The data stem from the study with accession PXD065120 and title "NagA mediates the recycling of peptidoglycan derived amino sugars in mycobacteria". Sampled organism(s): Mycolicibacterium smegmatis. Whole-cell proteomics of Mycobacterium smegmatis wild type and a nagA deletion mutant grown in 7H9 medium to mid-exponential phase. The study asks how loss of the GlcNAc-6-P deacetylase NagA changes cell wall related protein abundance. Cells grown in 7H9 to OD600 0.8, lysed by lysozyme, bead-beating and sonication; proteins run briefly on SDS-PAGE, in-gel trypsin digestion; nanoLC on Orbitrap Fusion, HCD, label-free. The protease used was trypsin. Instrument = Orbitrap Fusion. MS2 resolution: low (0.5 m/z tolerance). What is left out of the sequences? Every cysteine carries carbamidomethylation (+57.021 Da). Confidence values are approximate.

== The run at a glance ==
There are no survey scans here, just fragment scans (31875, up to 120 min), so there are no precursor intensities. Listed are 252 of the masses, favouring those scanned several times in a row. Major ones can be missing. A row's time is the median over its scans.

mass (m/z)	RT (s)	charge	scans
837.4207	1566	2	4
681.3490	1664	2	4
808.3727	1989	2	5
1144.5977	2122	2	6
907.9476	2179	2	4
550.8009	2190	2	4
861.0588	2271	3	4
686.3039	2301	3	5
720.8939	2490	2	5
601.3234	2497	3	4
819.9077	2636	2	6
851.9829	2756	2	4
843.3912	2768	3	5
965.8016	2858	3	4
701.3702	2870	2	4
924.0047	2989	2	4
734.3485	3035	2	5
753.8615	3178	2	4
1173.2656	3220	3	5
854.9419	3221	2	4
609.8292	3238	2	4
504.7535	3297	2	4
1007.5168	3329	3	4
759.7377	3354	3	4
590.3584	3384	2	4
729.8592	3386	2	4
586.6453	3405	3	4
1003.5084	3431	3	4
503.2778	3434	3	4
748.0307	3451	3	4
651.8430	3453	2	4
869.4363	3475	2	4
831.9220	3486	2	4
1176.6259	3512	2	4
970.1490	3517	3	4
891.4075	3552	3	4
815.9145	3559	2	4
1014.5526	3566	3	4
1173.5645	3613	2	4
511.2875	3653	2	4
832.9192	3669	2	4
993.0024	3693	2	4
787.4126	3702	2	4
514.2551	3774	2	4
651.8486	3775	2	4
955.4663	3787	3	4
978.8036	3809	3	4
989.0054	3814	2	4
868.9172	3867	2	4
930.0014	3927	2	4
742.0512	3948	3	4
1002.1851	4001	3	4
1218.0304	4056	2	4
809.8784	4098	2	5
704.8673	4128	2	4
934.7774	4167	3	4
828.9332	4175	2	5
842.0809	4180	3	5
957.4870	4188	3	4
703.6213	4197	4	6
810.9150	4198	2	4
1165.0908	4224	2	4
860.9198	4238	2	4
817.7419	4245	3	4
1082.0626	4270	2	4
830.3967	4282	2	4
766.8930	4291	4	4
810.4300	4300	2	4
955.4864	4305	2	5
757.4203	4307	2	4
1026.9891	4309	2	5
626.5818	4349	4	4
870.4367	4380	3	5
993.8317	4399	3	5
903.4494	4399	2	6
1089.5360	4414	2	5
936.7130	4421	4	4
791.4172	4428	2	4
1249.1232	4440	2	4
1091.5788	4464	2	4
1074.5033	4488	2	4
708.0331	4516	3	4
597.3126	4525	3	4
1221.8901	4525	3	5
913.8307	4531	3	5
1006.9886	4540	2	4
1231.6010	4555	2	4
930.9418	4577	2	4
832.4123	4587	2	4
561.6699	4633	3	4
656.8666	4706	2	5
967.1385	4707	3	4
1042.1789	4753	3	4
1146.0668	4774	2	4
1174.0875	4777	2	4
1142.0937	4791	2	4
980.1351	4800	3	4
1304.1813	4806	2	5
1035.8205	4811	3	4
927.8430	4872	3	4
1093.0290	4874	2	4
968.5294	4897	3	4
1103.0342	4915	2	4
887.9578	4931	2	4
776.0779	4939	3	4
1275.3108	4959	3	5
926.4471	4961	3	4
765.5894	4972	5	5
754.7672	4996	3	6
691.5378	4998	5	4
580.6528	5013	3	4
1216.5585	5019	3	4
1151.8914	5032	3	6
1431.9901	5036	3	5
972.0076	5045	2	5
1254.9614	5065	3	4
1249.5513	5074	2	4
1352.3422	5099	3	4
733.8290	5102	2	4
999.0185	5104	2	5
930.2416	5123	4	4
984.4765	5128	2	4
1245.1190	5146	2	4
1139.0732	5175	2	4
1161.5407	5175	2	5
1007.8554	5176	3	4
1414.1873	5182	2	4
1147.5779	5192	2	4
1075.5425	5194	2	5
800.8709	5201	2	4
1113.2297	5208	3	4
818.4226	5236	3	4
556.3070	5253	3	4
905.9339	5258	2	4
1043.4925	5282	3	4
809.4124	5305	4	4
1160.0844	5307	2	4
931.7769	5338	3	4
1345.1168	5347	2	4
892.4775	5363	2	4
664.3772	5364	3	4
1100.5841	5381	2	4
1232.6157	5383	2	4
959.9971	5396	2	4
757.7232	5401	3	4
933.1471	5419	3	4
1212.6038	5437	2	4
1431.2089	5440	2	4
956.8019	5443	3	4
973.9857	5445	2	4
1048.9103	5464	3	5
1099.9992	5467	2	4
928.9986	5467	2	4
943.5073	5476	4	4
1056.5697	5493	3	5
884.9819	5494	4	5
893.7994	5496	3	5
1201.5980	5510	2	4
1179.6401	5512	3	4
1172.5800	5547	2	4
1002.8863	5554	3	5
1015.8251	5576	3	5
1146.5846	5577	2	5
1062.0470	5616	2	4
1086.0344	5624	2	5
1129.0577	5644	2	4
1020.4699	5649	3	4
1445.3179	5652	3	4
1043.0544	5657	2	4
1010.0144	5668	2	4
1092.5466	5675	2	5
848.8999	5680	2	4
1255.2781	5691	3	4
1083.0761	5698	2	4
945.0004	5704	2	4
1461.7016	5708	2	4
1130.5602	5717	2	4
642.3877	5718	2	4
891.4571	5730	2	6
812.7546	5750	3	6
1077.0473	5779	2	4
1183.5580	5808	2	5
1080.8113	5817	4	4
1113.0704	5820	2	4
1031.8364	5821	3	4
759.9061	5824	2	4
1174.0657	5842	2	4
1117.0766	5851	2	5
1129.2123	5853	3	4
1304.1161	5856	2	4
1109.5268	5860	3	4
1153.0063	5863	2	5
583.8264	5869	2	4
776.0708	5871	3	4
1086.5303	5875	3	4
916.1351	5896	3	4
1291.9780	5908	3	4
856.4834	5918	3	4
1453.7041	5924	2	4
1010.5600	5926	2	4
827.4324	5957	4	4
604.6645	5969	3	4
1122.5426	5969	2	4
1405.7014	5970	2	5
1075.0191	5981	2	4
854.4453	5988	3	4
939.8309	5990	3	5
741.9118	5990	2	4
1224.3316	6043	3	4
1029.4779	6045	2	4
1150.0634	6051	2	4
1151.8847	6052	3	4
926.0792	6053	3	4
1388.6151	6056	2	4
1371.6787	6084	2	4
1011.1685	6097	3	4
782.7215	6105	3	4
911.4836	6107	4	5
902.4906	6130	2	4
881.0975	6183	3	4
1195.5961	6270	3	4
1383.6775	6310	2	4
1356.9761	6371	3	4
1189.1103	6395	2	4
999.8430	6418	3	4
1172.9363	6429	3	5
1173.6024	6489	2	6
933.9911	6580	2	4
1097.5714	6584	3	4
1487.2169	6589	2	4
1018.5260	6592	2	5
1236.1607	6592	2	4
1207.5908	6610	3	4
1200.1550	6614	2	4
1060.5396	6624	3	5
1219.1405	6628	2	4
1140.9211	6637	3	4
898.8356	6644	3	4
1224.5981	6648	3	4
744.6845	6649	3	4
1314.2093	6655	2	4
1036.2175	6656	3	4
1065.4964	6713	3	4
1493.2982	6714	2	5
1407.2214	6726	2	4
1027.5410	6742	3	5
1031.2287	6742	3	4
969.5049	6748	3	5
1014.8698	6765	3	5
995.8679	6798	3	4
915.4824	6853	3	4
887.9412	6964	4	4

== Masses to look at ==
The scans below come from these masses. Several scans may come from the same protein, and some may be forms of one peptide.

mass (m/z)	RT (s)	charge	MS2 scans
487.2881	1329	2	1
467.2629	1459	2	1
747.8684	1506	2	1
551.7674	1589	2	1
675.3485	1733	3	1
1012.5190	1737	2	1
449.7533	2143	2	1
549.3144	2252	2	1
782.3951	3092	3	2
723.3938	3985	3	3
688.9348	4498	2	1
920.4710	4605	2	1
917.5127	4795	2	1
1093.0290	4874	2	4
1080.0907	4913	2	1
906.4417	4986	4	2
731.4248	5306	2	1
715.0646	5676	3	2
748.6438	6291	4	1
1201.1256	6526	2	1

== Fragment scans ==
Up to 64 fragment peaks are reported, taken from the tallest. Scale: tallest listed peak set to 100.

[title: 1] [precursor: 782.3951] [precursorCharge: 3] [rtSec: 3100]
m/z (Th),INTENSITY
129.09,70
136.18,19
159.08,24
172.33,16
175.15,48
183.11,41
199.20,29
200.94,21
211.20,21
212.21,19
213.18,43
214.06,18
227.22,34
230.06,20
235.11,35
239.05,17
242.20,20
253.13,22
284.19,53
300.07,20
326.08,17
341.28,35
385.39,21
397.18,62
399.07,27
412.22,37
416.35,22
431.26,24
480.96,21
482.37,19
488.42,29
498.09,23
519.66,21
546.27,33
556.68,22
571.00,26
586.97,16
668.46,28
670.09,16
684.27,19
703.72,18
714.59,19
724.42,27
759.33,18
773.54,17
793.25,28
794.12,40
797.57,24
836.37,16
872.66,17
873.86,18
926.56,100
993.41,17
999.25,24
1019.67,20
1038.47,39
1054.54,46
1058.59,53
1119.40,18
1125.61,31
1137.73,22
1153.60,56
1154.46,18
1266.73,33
Likeliest peptide: IVETAGSNPAPHLPMFHDNGIK (90%)
Matched peaks:
m/z 129.09: y1-H2O
m/z 1058.59: y9
m/z 213.18: b2
m/z 546.27: y5
m/z 431.26: y4
m/z 159.08: y3++
m/z 242.20: y2-H2O
m/z 703.72: y12++

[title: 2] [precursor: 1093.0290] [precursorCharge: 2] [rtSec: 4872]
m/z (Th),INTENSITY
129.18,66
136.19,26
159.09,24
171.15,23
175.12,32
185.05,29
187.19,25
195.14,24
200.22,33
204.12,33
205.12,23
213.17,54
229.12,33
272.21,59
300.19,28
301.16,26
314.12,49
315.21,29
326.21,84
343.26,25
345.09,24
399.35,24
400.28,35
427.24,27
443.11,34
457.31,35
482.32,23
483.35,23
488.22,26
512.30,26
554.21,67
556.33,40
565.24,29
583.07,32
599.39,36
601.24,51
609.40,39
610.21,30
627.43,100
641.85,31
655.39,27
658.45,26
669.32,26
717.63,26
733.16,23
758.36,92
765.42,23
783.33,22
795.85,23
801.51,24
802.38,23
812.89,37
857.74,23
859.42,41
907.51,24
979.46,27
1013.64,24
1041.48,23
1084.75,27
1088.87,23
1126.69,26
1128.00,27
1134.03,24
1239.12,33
Likeliest peptide: AKQEGIPDTESAVTPDLLDDA (90%)
Matched peaks:
m/z 627.43: b6
m/z 758.36: y7
m/z 859.42: y8
m/z 609.40: b6-H2O
m/z 599.39: a6
m/z 457.31: b4
m/z 200.22: b2
m/z 300.19: a3
m/z 187.19: y2-H2O
m/z 205.12: y2

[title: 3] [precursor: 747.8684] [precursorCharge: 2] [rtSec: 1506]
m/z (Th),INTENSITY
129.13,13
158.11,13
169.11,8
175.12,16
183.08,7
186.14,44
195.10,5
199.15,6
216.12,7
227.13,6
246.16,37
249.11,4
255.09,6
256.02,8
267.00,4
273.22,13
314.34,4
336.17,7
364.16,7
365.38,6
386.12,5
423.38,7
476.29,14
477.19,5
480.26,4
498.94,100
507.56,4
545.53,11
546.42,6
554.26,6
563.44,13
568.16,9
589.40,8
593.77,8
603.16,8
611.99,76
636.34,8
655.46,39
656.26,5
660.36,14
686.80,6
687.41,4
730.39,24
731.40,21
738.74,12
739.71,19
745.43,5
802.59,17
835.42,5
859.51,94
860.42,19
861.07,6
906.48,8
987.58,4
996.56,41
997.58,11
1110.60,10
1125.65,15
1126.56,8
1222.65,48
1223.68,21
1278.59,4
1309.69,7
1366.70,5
Likeliest peptide: NASPEHGAAALTEAR (99%)
Matched peaks:
m/z 498.94: y10++
m/z 859.51: y9
m/z 611.99: y12++
m/z 1222.65: y12
m/z 186.14: b2
m/z 996.56: y10
m/z 655.46: y13++
m/z 246.16: y2
m/z 731.40: y7
m/z 1223.68: y12 isotope
m/z 739.71: precursor-NH3++
m/z 860.42: y9 isotope
m/z 802.59: y8
m/z 175.12: y1
m/z 1125.65: y11
m/z 660.36: y6
m/z 476.29: y4
m/z 563.44: y11++
m/z 273.22: b3
m/z 158.11: a2 or y1-NH3
m/z 738.74: precursor-H2O++
m/z 997.58: y10 isotope
m/z 636.34: b6
m/z 169.11: b2-NH3
m/z 256.02: b3-NH3
m/z 1126.56: y11 isotope
m/z 589.40: y5
m/z 906.48: b10
m/z 1309.69: y13
m/z 255.09: b3-H2O
m/z 835.42: b9
m/z 477.19: y4 isotope

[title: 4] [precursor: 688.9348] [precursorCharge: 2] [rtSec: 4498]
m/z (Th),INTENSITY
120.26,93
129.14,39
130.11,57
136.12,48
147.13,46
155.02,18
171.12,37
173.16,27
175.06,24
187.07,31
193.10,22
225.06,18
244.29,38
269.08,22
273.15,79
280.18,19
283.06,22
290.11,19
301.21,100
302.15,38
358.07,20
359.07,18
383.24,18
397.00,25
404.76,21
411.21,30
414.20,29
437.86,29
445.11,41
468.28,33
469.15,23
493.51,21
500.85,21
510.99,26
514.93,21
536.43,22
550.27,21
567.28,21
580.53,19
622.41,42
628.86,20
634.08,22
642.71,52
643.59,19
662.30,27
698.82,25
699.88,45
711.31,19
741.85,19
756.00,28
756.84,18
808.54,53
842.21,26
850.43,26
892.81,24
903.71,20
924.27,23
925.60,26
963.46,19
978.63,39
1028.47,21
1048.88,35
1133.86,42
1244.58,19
Likeliest peptide: ERIPVLLAALGPK (98%)
Matched peaks:
m/z 301.21: y3
m/z 147.13: y1
m/z 1133.86: b11
m/z 129.14: y1-H2O
m/z 978.63: y10
m/z 244.29: y2
m/z 468.28: a4 or y5-NH3
m/z 414.20: y4
m/z 269.08: b2-NH3
m/z 283.06: y3-H2O
m/z 567.28: a5 or b11++
m/z 963.46: b9

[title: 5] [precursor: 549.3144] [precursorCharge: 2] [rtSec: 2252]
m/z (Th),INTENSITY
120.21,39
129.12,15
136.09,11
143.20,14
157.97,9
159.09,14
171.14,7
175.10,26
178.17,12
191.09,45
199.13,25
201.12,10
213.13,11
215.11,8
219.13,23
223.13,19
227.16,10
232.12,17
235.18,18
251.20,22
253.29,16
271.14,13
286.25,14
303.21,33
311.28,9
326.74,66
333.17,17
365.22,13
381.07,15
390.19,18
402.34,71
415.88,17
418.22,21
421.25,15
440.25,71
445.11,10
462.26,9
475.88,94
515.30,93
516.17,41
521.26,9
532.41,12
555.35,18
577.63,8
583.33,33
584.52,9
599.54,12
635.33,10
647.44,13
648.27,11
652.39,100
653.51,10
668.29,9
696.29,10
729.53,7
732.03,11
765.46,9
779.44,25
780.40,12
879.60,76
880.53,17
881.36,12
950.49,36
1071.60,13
Likeliest peptide: FAGGLHIVAGR (99%)
Matched peaks:
m/z 652.39: y6
m/z 475.88: y10++
m/z 515.30: y5
m/z 879.60: y9
m/z 402.34: y4
m/z 440.25: y9++
m/z 326.74: y6++
m/z 191.09: a2
m/z 516.17: y5 isotope
m/z 950.49: y10
m/z 303.21: y3
m/z 583.33: b6
m/z 175.10: y1
m/z 219.13: b2
m/z 418.22: a5
m/z 555.35: a6
m/z 880.53: y9 isotope
m/z 333.17: b4
m/z 232.12: y2
m/z 201.12: b2-H2O
m/z 635.33: y6-NH3
m/z 696.29: b7
m/z 653.51: y6 isotope
m/z 584.52: b6 isotope
m/z 765.46: y7
m/z 215.11: y2-NH3

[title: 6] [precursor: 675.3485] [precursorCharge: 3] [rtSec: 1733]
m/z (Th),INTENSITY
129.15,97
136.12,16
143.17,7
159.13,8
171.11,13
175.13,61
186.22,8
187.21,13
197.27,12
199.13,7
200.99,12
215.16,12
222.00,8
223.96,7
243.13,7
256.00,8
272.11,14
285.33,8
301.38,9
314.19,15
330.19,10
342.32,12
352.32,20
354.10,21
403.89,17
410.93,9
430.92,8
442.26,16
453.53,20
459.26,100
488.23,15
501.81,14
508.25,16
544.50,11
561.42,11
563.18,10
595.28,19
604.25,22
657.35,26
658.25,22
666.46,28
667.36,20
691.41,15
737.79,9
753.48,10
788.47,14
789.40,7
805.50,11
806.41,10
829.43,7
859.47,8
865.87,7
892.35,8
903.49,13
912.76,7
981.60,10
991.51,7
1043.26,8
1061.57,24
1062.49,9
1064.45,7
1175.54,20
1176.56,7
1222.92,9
Likeliest peptide: KLGPTHTAVQWNSEATQR (99%)
Matched peaks:
m/z 175.13: y1
m/z 604.25: y5
m/z 453.53: b9++
m/z 595.28: y16+++
m/z 508.25: b10-H2O++
m/z 691.41: y6
m/z 788.47: b8-H2O or y7-NH3
m/z 805.50: y7
m/z 892.35: y16++
m/z 285.33: y2-H2O
m/z 159.13: imm W
m/z 991.51: y8

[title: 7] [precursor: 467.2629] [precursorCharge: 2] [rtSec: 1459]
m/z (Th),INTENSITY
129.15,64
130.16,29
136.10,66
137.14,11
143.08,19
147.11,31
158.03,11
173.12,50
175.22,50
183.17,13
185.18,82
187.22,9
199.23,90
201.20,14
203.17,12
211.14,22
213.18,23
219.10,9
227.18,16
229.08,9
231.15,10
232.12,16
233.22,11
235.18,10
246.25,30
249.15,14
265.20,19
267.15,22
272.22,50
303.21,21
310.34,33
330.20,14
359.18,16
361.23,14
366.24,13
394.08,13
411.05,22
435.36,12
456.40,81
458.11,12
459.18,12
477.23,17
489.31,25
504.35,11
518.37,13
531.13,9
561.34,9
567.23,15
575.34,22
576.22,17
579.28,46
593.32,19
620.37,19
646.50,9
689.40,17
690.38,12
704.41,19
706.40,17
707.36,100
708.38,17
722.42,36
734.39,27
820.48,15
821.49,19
Likeliest peptide: LLSMADRK (85%)
Matched peaks:
m/z 707.36: y6
m/z 199.23: a2
m/z 129.15: y1-H2O
m/z 147.11: y1
m/z 489.31: y4
m/z 303.21: y2
m/z 620.37: y5
m/z 708.38: y6 isotope
m/z 227.18: b2
m/z 820.48: y7
m/z 458.11: precursor-H2O++

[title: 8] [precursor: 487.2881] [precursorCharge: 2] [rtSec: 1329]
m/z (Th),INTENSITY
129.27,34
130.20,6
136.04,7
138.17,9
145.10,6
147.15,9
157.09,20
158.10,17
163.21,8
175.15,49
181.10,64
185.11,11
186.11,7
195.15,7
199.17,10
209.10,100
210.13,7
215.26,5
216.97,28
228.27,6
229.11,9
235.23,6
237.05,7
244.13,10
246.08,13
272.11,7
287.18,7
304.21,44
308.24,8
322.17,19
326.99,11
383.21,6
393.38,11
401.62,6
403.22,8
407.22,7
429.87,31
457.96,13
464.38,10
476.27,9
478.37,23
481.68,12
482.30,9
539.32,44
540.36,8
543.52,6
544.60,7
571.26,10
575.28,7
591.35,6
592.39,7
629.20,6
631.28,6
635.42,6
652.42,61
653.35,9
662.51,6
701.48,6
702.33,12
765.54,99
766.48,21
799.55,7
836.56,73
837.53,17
Likeliest peptide: HALLGHVAR (99%)
Matched peaks:
m/z 209.10: b2
m/z 765.54: y7
m/z 836.56: y8
m/z 181.10: a2
m/z 652.42: y6
m/z 175.15: y1
m/z 304.21: b3-H2O
m/z 539.32: y5
m/z 478.37: precursor-H2O++
m/z 766.48: y7 isotope
m/z 157.09: y1-H2O
m/z 322.17: b3
m/z 837.53: y8 isotope
m/z 246.08: y2
m/z 326.99: y6++
m/z 482.30: y4
m/z 229.11: y2-NH3
m/z 653.35: y6 isotope
m/z 540.36: y5 isotope
m/z 799.55: b8
m/z 635.42: y6-NH3

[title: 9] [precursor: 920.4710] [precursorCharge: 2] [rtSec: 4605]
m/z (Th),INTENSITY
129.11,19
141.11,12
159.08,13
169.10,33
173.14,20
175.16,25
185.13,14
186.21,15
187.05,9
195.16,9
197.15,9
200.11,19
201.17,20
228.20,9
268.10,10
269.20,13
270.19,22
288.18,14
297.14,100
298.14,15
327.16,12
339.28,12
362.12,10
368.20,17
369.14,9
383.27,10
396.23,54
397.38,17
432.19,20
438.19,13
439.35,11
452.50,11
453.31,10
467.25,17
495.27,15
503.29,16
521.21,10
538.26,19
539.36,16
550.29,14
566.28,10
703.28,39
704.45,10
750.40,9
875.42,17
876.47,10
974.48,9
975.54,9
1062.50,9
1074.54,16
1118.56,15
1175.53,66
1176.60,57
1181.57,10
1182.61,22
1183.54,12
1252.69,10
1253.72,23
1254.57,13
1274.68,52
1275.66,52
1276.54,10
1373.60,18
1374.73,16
Likeliest peptide: GLPAQVVGGSVGDAEAAWR (99%)
Matched peaks:
m/z 1175.53: y12
m/z 1176.60: y12 isotope
m/z 1274.68: y13
m/z 1275.66: y13 isotope
m/z 703.28: y6
m/z 175.16: y1
m/z 432.19: y3
m/z 538.26: a6
m/z 1373.60: y14
m/z 467.25: b5
m/z 875.42: y8
m/z 503.29: y4
m/z 1374.73: y14 isotope
m/z 1118.56: y11
m/z 159.08: imm W
m/z 339.28: b4
m/z 268.10: b3
m/z 566.28: b6
m/z 876.47: y8 isotope
m/z 974.48: y9

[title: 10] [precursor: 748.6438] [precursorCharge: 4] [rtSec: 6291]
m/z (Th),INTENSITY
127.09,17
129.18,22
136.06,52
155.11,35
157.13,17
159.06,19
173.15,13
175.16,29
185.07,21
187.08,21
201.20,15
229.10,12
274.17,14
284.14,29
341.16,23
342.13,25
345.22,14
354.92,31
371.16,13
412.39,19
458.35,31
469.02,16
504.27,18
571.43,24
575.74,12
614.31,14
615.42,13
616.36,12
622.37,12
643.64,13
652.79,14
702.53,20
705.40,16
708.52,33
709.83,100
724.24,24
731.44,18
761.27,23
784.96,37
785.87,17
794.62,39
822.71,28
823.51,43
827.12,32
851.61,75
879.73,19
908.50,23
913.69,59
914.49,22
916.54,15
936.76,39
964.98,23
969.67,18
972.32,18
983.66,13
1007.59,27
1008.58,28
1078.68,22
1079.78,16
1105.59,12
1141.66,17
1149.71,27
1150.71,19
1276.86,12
Likeliest peptide: VGPGESLAAYRVDSPEDVAAALDHLLAVR (99%)
Matched peaks:
m/z 851.61: y24+++
m/z 136.06: imm Y
m/z 823.51: y7
m/z 936.76: y8
m/z 784.96: y22+++
m/z 708.52: y6
m/z 458.35: y4
m/z 354.92: y6++
m/z 175.16: y1
m/z 822.71: y23+++
m/z 1007.59: y9
m/z 1149.71: y11
m/z 571.43: y5
m/z 964.98: y28+++
m/z 761.27: y21+++
m/z 1078.68: y10
m/z 129.18: a2
m/z 1150.71: y11 isotope
m/z 412.39: y7++
m/z 157.13: b2
m/z 469.02: y8++
m/z 1079.78: y10 isotope
m/z 345.22: y3
m/z 274.17: y2
m/z 173.15: y3++
m/z 1105.59: y20++
m/z 1276.86: y24++
m/z 622.37: b7-H2O

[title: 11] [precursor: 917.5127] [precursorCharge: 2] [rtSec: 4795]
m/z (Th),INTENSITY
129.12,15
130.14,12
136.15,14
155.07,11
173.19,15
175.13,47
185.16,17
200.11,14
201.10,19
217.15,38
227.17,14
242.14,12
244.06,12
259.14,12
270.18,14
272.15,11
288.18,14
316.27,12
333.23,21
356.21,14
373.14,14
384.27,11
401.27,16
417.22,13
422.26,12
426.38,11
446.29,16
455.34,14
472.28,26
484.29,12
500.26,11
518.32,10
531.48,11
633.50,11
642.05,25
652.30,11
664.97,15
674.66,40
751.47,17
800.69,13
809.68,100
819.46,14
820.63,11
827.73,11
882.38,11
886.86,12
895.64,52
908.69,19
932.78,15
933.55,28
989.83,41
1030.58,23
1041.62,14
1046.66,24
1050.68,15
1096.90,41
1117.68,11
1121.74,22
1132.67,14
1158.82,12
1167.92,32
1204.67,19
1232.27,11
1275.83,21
Likeliest peptide: TDRVQLASGILQLYTR (99%)
Matched peaks:
m/z 809.68: y14++
m/z 175.13: y1
m/z 217.15: b2
m/z 472.28: b4
m/z 1121.74: y10
m/z 908.69: precursor-H2O++
m/z 1050.68: y9
m/z 455.34: b4-NH3
m/z 1041.62: b10
m/z 373.14: b3
m/z 356.21: b3-NH3
m/z 136.15: imm Y
m/z 422.26: y3-NH3
m/z 259.14: y2-NH3

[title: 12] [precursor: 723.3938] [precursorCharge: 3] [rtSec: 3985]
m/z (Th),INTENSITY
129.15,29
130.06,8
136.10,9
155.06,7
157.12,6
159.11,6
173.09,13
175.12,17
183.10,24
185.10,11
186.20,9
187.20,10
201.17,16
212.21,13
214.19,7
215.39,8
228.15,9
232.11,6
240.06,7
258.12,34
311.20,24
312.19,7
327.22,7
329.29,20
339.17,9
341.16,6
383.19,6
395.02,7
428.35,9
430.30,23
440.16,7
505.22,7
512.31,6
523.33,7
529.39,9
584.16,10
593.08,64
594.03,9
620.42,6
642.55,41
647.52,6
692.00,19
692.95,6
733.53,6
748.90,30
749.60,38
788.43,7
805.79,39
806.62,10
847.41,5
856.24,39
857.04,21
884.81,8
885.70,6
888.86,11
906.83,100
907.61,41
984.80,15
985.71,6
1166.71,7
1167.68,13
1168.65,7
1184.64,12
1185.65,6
Likeliest peptide: EAGVTTLNVVPIGETAADRVR (99%)
Matched peaks:
m/z 906.83: y17++
m/z 593.08: y11++
m/z 642.55: y12++
m/z 805.79: y15++
m/z 856.24: y16++
m/z 258.12: b3
m/z 748.90: y14++
m/z 183.10: b2-H2O
m/z 430.30: y3
m/z 692.00: y13++
m/z 175.12: y1
m/z 201.17: b2
m/z 984.80: y19++
m/z 173.09: a2
m/z 1184.64: y11
m/z 339.17: b4-H2O
m/z 240.06: b3-H2O
m/z 440.16: b5-H2O
m/z 788.43: y7
m/z 1185.65: y11 isotope
m/z 157.12: y1-H2O

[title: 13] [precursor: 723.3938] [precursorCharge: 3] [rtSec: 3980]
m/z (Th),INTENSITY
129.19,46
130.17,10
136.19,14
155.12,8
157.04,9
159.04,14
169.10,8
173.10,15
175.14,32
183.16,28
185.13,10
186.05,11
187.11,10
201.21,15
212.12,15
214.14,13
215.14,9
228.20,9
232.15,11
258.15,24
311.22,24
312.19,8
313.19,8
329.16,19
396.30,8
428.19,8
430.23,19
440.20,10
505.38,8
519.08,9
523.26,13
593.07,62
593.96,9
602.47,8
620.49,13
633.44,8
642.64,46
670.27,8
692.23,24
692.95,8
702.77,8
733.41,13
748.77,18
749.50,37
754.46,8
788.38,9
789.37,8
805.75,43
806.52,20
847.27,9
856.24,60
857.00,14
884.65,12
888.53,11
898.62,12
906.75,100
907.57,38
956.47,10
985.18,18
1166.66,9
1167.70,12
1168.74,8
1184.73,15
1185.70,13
Same precursor as scan 12 and at about the same time. Shared peaks include scan 12's y7, y11, y11++, y12++, y13++, y15++, y16++ and y17++.
Likeliest peptide: EAGVTTLNVVPIGETAADRVR (99%)
Matched peaks:
m/z 906.75: y17++
m/z 593.07: y11++
m/z 856.24: y16++
m/z 642.64: y12++
m/z 805.75: y15++
m/z 175.14: y1
m/z 183.16: b2-H2O
m/z 692.23: y13++
m/z 258.15: b3
m/z 430.23: y3
m/z 201.21: b2
m/z 1184.73: y11
m/z 173.10: a2
m/z 1185.70: y11 isotope
m/z 440.20: b5-H2O
m/z 956.47: y18++ or y9-H2O
m/z 788.38: y7
m/z 670.27: y6-NH3

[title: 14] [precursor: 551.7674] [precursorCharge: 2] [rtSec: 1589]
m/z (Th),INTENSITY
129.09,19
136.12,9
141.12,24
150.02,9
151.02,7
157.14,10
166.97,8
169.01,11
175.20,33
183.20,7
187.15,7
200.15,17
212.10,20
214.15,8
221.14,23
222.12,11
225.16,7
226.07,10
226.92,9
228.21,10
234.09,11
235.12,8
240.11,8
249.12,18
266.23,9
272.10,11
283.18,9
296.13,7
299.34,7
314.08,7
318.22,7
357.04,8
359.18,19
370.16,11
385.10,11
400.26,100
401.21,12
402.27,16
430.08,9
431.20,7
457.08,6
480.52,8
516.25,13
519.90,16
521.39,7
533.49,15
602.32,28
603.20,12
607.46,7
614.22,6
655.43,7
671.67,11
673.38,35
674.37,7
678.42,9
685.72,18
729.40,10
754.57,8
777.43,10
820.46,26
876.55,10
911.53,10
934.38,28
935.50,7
Likeliest peptide: APNFASDPQR (99%)
Matched peaks:
m/z 400.26: y3
m/z 673.38: y6
m/z 175.20: y1
m/z 934.38: y8
m/z 602.32: y5
m/z 820.46: y7
m/z 141.12: a2
m/z 402.27: a4
m/z 516.25: y9++
m/z 401.21: y3 isotope
m/z 603.20: y5 isotope
m/z 169.01: b2
m/z 157.14: y1-H2O
m/z 266.23: b3-NH3
m/z 283.18: b3
m/z 935.50: y8 isotope
m/z 674.37: y6 isotope
m/z 655.43: y6-H2O

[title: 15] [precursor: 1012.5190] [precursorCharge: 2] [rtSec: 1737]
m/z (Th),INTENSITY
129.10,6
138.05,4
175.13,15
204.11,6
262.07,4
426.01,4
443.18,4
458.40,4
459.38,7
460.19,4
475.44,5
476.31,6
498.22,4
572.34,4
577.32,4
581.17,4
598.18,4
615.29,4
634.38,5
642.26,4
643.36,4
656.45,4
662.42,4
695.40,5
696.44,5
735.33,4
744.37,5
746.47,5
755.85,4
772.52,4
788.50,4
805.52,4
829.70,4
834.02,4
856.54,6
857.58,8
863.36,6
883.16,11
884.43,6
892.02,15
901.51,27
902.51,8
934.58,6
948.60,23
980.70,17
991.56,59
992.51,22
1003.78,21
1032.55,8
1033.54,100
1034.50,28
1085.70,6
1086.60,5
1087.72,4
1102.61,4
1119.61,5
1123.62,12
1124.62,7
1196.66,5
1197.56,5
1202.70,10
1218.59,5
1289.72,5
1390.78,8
Same neutral mass as scan 6, in a different charge state and at about the same time. Recurring here: that scan's y1, y7, y8 and y16++.
Likeliest peptide: KLGPTHTAVQWNSEATQR (99%)
Matched peaks:
m/z 1033.54: b10
m/z 991.56: y8
m/z 1034.50: b10 isotope
m/z 948.60: y17++
m/z 992.51: y8 isotope
m/z 1003.78: precursor-H2O++
m/z 892.02: y16++
m/z 175.13: y1
m/z 883.16: y16-H2O++
m/z 1202.70: b11-NH3
m/z 1390.78: y12
m/z 1119.61: y9
m/z 1289.72: y11
m/z 634.38: b6
m/z 1218.59: y10
m/z 475.44: y4
m/z 805.52: y7
m/z 458.40: y4-NH3
m/z 735.33: b7
m/z 1102.61: y9-NH3

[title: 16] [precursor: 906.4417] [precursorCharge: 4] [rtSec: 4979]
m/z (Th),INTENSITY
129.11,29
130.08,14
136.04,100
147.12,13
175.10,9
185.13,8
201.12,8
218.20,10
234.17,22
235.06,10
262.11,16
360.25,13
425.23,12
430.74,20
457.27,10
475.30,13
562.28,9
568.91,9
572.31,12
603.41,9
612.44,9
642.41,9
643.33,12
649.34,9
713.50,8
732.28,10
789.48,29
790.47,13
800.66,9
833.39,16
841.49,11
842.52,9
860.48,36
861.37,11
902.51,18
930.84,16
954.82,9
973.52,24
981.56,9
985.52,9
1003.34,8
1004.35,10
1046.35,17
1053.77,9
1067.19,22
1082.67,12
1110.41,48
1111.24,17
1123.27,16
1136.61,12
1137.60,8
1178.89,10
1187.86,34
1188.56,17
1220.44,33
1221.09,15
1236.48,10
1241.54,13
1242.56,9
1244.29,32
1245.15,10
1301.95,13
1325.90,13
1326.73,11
Likeliest peptide: NFYHSLATSYGYGAEADRIQELYLAGEKDAAAK (99%)
Matched peaks:
m/z 136.04: imm Y
m/z 1110.41: y21++
m/z 860.48: y9
m/z 1187.86: b21++
m/z 1220.44: y23++
m/z 1244.29: b22++
m/z 129.11: y1-H2O
m/z 789.48: y8
m/z 973.52: y10
m/z 1067.19: y30+++
m/z 234.17: a2
m/z 430.74: y9++
m/z 1046.35: y19++
m/z 262.11: b2
m/z 1123.27: b20++
m/z 833.39: b7
m/z 1301.95: y24++
m/z 1241.54: b11
m/z 475.30: y5
m/z 1325.90: b23++
m/z 360.25: y4
m/z 790.47: y8 isotope
m/z 147.12: y1
m/z 1136.61: y11
m/z 425.23: b3
m/z 861.37: y9 isotope
m/z 457.27: y5-H2O
m/z 218.20: y2
m/z 732.28: y7
m/z 568.91: y11++
m/z 981.56: y18++
m/z 562.28: b4
m/z 603.41: y6
m/z 1242.56: b11 isotope
m/z 649.34: b5
m/z 1137.60: y11 isotope
m/z 201.12: y2-NH3

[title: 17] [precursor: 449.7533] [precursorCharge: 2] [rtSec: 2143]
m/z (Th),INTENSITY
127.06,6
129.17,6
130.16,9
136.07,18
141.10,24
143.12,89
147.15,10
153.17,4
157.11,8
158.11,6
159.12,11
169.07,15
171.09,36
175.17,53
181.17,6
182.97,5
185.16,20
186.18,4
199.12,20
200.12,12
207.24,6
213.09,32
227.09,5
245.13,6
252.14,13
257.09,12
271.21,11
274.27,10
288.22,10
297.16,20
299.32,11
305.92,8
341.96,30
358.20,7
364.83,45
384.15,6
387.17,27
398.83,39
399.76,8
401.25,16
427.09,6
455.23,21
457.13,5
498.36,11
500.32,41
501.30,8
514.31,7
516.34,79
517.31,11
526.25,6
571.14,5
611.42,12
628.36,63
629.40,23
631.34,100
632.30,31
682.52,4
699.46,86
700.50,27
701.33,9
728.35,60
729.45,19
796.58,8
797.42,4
Likeliest peptide: AVPDELVR (99%)
Matched peaks:
m/z 631.34: y5
m/z 143.12: a2
m/z 516.34: y4
m/z 728.35: y6
m/z 175.17: y1
m/z 364.83: y6++
m/z 171.09: b2
m/z 632.30: y5 isotope
m/z 387.17: y3
m/z 729.45: y6 isotope
m/z 517.31: y4 isotope
m/z 274.27: y2
m/z 157.11: y1-H2O
m/z 153.17: b2-H2O

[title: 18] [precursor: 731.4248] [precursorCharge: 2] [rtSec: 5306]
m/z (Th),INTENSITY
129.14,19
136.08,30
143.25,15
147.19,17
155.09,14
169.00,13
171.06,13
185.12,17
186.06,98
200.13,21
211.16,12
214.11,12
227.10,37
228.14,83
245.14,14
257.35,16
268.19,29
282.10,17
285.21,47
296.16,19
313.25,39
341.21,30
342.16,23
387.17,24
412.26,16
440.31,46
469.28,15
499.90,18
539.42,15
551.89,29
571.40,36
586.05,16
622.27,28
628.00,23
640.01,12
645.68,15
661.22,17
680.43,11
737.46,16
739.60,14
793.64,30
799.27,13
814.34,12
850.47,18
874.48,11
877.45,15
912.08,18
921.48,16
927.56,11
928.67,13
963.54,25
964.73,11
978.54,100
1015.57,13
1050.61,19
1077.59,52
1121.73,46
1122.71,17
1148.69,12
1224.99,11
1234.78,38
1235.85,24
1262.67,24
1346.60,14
Likeliest peptide: VQLASGILQLYTR (99%)
Matched peaks:
m/z 228.14: b2
m/z 1121.73: y10
m/z 313.25: a3
m/z 1234.78: y11
m/z 793.64: y6
m/z 341.21: b3
m/z 136.08: imm Y
m/z 963.54: y8
m/z 1235.85: y11 isotope
m/z 200.13: a2
m/z 1050.61: y9
m/z 1122.71: y10 isotope
m/z 412.26: b4
m/z 211.16: b2-NH3
m/z 964.73: y8 isotope
m/z 680.43: y5

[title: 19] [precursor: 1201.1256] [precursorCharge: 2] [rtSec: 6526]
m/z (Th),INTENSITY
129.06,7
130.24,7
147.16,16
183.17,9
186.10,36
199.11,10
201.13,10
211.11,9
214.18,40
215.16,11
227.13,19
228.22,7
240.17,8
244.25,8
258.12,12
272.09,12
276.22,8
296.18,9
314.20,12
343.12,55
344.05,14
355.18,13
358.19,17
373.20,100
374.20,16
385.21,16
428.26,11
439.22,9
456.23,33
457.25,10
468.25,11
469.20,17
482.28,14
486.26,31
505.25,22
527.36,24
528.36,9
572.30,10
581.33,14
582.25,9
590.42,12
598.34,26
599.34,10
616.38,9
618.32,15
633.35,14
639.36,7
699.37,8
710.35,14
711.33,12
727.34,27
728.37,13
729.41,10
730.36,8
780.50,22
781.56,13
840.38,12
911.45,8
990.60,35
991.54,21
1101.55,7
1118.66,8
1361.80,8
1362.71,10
Likeliest peptide: NVELAAEIAEGWQPIFFLPEK (99%)
Matched peaks:
m/z 373.20: y3
m/z 343.12: b3
m/z 214.18: b2
m/z 186.10: a2
m/z 990.60: y8
m/z 456.23: b4
m/z 486.26: y4
m/z 727.34: b7
m/z 598.34: b6
m/z 527.36: b5
m/z 780.50: y6
m/z 991.54: y8 isotope
m/z 469.20: y4-NH3
m/z 147.16: y1
m/z 374.20: y3 isotope
m/z 710.35: b7-NH3
m/z 581.33: b6-NH3
m/z 633.35: y5
m/z 728.37: b7 isotope
m/z 355.18: y3-H2O
m/z 258.12: y2-H2O
m/z 840.38: b8
m/z 428.26: a4
m/z 468.25: y4-H2O
m/z 457.25: b4 isotope
m/z 599.34: b6 isotope
m/z 528.36: b5 isotope
m/z 439.22: b4-NH3
m/z 616.38: y5-NH3
m/z 276.22: y2
m/z 699.37: a7
m/z 911.45: b9
m/z 1361.80: y11
m/z 1118.66: y9
m/z 129.06: y1-H2O
m/z 1101.55: y9-NH3

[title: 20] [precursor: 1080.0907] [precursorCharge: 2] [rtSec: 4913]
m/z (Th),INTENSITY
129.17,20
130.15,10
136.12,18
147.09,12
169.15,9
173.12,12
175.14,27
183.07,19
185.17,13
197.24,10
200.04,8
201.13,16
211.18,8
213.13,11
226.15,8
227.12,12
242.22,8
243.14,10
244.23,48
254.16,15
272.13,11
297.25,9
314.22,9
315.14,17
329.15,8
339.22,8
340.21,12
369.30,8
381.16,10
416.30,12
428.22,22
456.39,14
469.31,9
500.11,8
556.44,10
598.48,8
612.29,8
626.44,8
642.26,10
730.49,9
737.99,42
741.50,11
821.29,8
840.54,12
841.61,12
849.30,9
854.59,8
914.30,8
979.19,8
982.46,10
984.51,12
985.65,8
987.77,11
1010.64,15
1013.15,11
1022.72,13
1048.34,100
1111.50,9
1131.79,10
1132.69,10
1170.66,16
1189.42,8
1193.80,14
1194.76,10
Likeliest peptide: RVGDITVVAVTGTVDM(ox)LTAPK (99%)
Matched peaks:
m/z 1048.34: y10
m/z 244.23: y2
m/z 428.22: b4
m/z 129.17: a1
m/z 315.14: y3
m/z 1010.64: b10
m/z 840.54: b8
m/z 147.09: y1
m/z 416.30: y4
m/z 227.12: y2-NH3
m/z 741.50: b7
m/z 642.26: b6
m/z 556.44: b11++
m/z 297.25: y3-H2O
m/z 226.15: y2-H2O
m/z 626.44: b13-H2O++

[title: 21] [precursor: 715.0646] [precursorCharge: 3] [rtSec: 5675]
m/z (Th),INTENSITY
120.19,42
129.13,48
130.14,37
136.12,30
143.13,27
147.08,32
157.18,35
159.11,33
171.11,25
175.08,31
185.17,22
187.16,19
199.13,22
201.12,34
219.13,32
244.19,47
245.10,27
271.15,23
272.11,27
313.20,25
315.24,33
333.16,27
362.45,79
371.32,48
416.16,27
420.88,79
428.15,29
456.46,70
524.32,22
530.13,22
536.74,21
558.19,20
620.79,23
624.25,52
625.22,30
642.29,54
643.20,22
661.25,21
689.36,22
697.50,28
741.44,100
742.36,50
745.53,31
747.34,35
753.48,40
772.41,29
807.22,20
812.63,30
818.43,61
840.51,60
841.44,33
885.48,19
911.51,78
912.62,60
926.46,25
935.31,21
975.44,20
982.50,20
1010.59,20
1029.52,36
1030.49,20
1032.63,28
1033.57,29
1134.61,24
Compared with scan 20, the neutral mass is about 15.99 Da lighter. The peaks in common include scan 20's b6, b7, b8, b10, y1, y2, y3 and y4. Moved by the same mass: that scan's y10 to 1032.63.
Likeliest peptide: RVGDITVVAVTGTVDMLTAPK (99%)
Matched peaks:
m/z 741.44: b7
m/z 420.88: b8++
m/z 911.51: b9
m/z 456.46: b9++
m/z 840.51: b8
m/z 642.29: b6
m/z 742.36: b7 isotope
m/z 129.13: a1 or y1-H2O
m/z 371.32: b7++
m/z 244.19: y2
m/z 157.18: b3++
m/z 315.24: y3
m/z 841.44: b8 isotope
m/z 147.08: y1
m/z 428.15: b4
m/z 1032.63: y10
m/z 416.16: y4
m/z 313.20: b3
m/z 271.15: b5++
m/z 643.20: b6 isotope
m/z 524.32: b5-NH3
m/z 975.44: y9
m/z 1010.59: b10

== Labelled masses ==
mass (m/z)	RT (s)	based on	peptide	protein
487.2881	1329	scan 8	HALLGHVAR	FMN-binding negative transcriptional regulator (I7G1Z5)
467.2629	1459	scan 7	LLSMADRK	whiA
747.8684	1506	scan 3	NASPEHGAAALTEAR	otsB
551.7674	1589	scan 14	APNFASDPQR	Uncharacterized protein (A0R4R4)
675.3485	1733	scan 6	KLGPTHTAVQWNSEATQR	Uncharacterized protein (A0R4R4)
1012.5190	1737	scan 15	KLGPTHTAVQWNSEATQR	Uncharacterized protein (A0R4R4)
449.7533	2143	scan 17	AVPDELVR	Luciferase-like oxidoreductase (I7GFZ2)
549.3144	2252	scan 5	FAGGLHIVAGR	whiA
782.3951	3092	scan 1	IVETAGSNPAPHLPMFHDNGIK	2-nitropropane dioxygenase NPD (I7G701)
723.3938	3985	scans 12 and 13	EAGVTTLNVVPIGETAADRVR	Luciferase-like oxidoreductase (I7GFZ2)
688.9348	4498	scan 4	ERIPVLLAALGPK	Luciferase-like oxidoreductase (I7GFZ2)
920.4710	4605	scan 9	GLPAQVVGGSVGDAEAAWR	whiA
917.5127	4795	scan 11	TDRVQLASGILQLYTR	Luciferase-like oxidoreductase (I7GFZ2)
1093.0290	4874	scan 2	AKQEGIPDTESAVTPDLLDDA	whiA
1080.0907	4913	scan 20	RVGDITVVAVTGTVDM(ox)LTAPK	Anti-sigma factor antagonist (A0R5B0)
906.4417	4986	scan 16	NFYHSLATSYGYGAEADRIQELYLAGEKDAAAK	Luciferase-like oxidoreductase (I7GFZ2)
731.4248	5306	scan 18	VQLASGILQLYTR	Luciferase-like oxidoreductase (I7GFZ2)
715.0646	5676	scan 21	RVGDITVVAVTGTVDMLTAPK	Anti-sigma factor antagonist (A0R5B0)
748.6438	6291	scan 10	VGPGESLAAYRVDSPEDVAAALDHLLAVR	otsB
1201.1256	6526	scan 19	NVELAAEIAEGWQPIFFLPEK	Luciferase-like oxidoreductase (I7GFZ2)

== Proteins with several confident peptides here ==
- Scans 2, 5, 7 and 9: 4 peptides of Probable cell division protein WhiA (whiA, A0QWV9). These scans cover residues 32-42, 113-131 and 299-327 of its 327 residues.
- Scans 3 and 10: 2 peptides of Trehalose 6-phosphate phosphatase (otsB, A0R529). These scans cover residues 137-151 and 218-246 of its 249 residues.
- Scans 4, 11, 12, 13, 16, 17, 18 and 19: 7 peptides of Luciferase-like oxidoreductase (MSMEI_6425, I7GFZ2). These scans cover residues 52-67, 162-195, 256-296 and 316-336 of its 345 residues.
- Scans 6, 14 and 15: 2 peptides of Uncharacterized protein (MSMEG_5927, A0R4R4). These scans cover residues 48-57 and 93-110 of its 158 residues.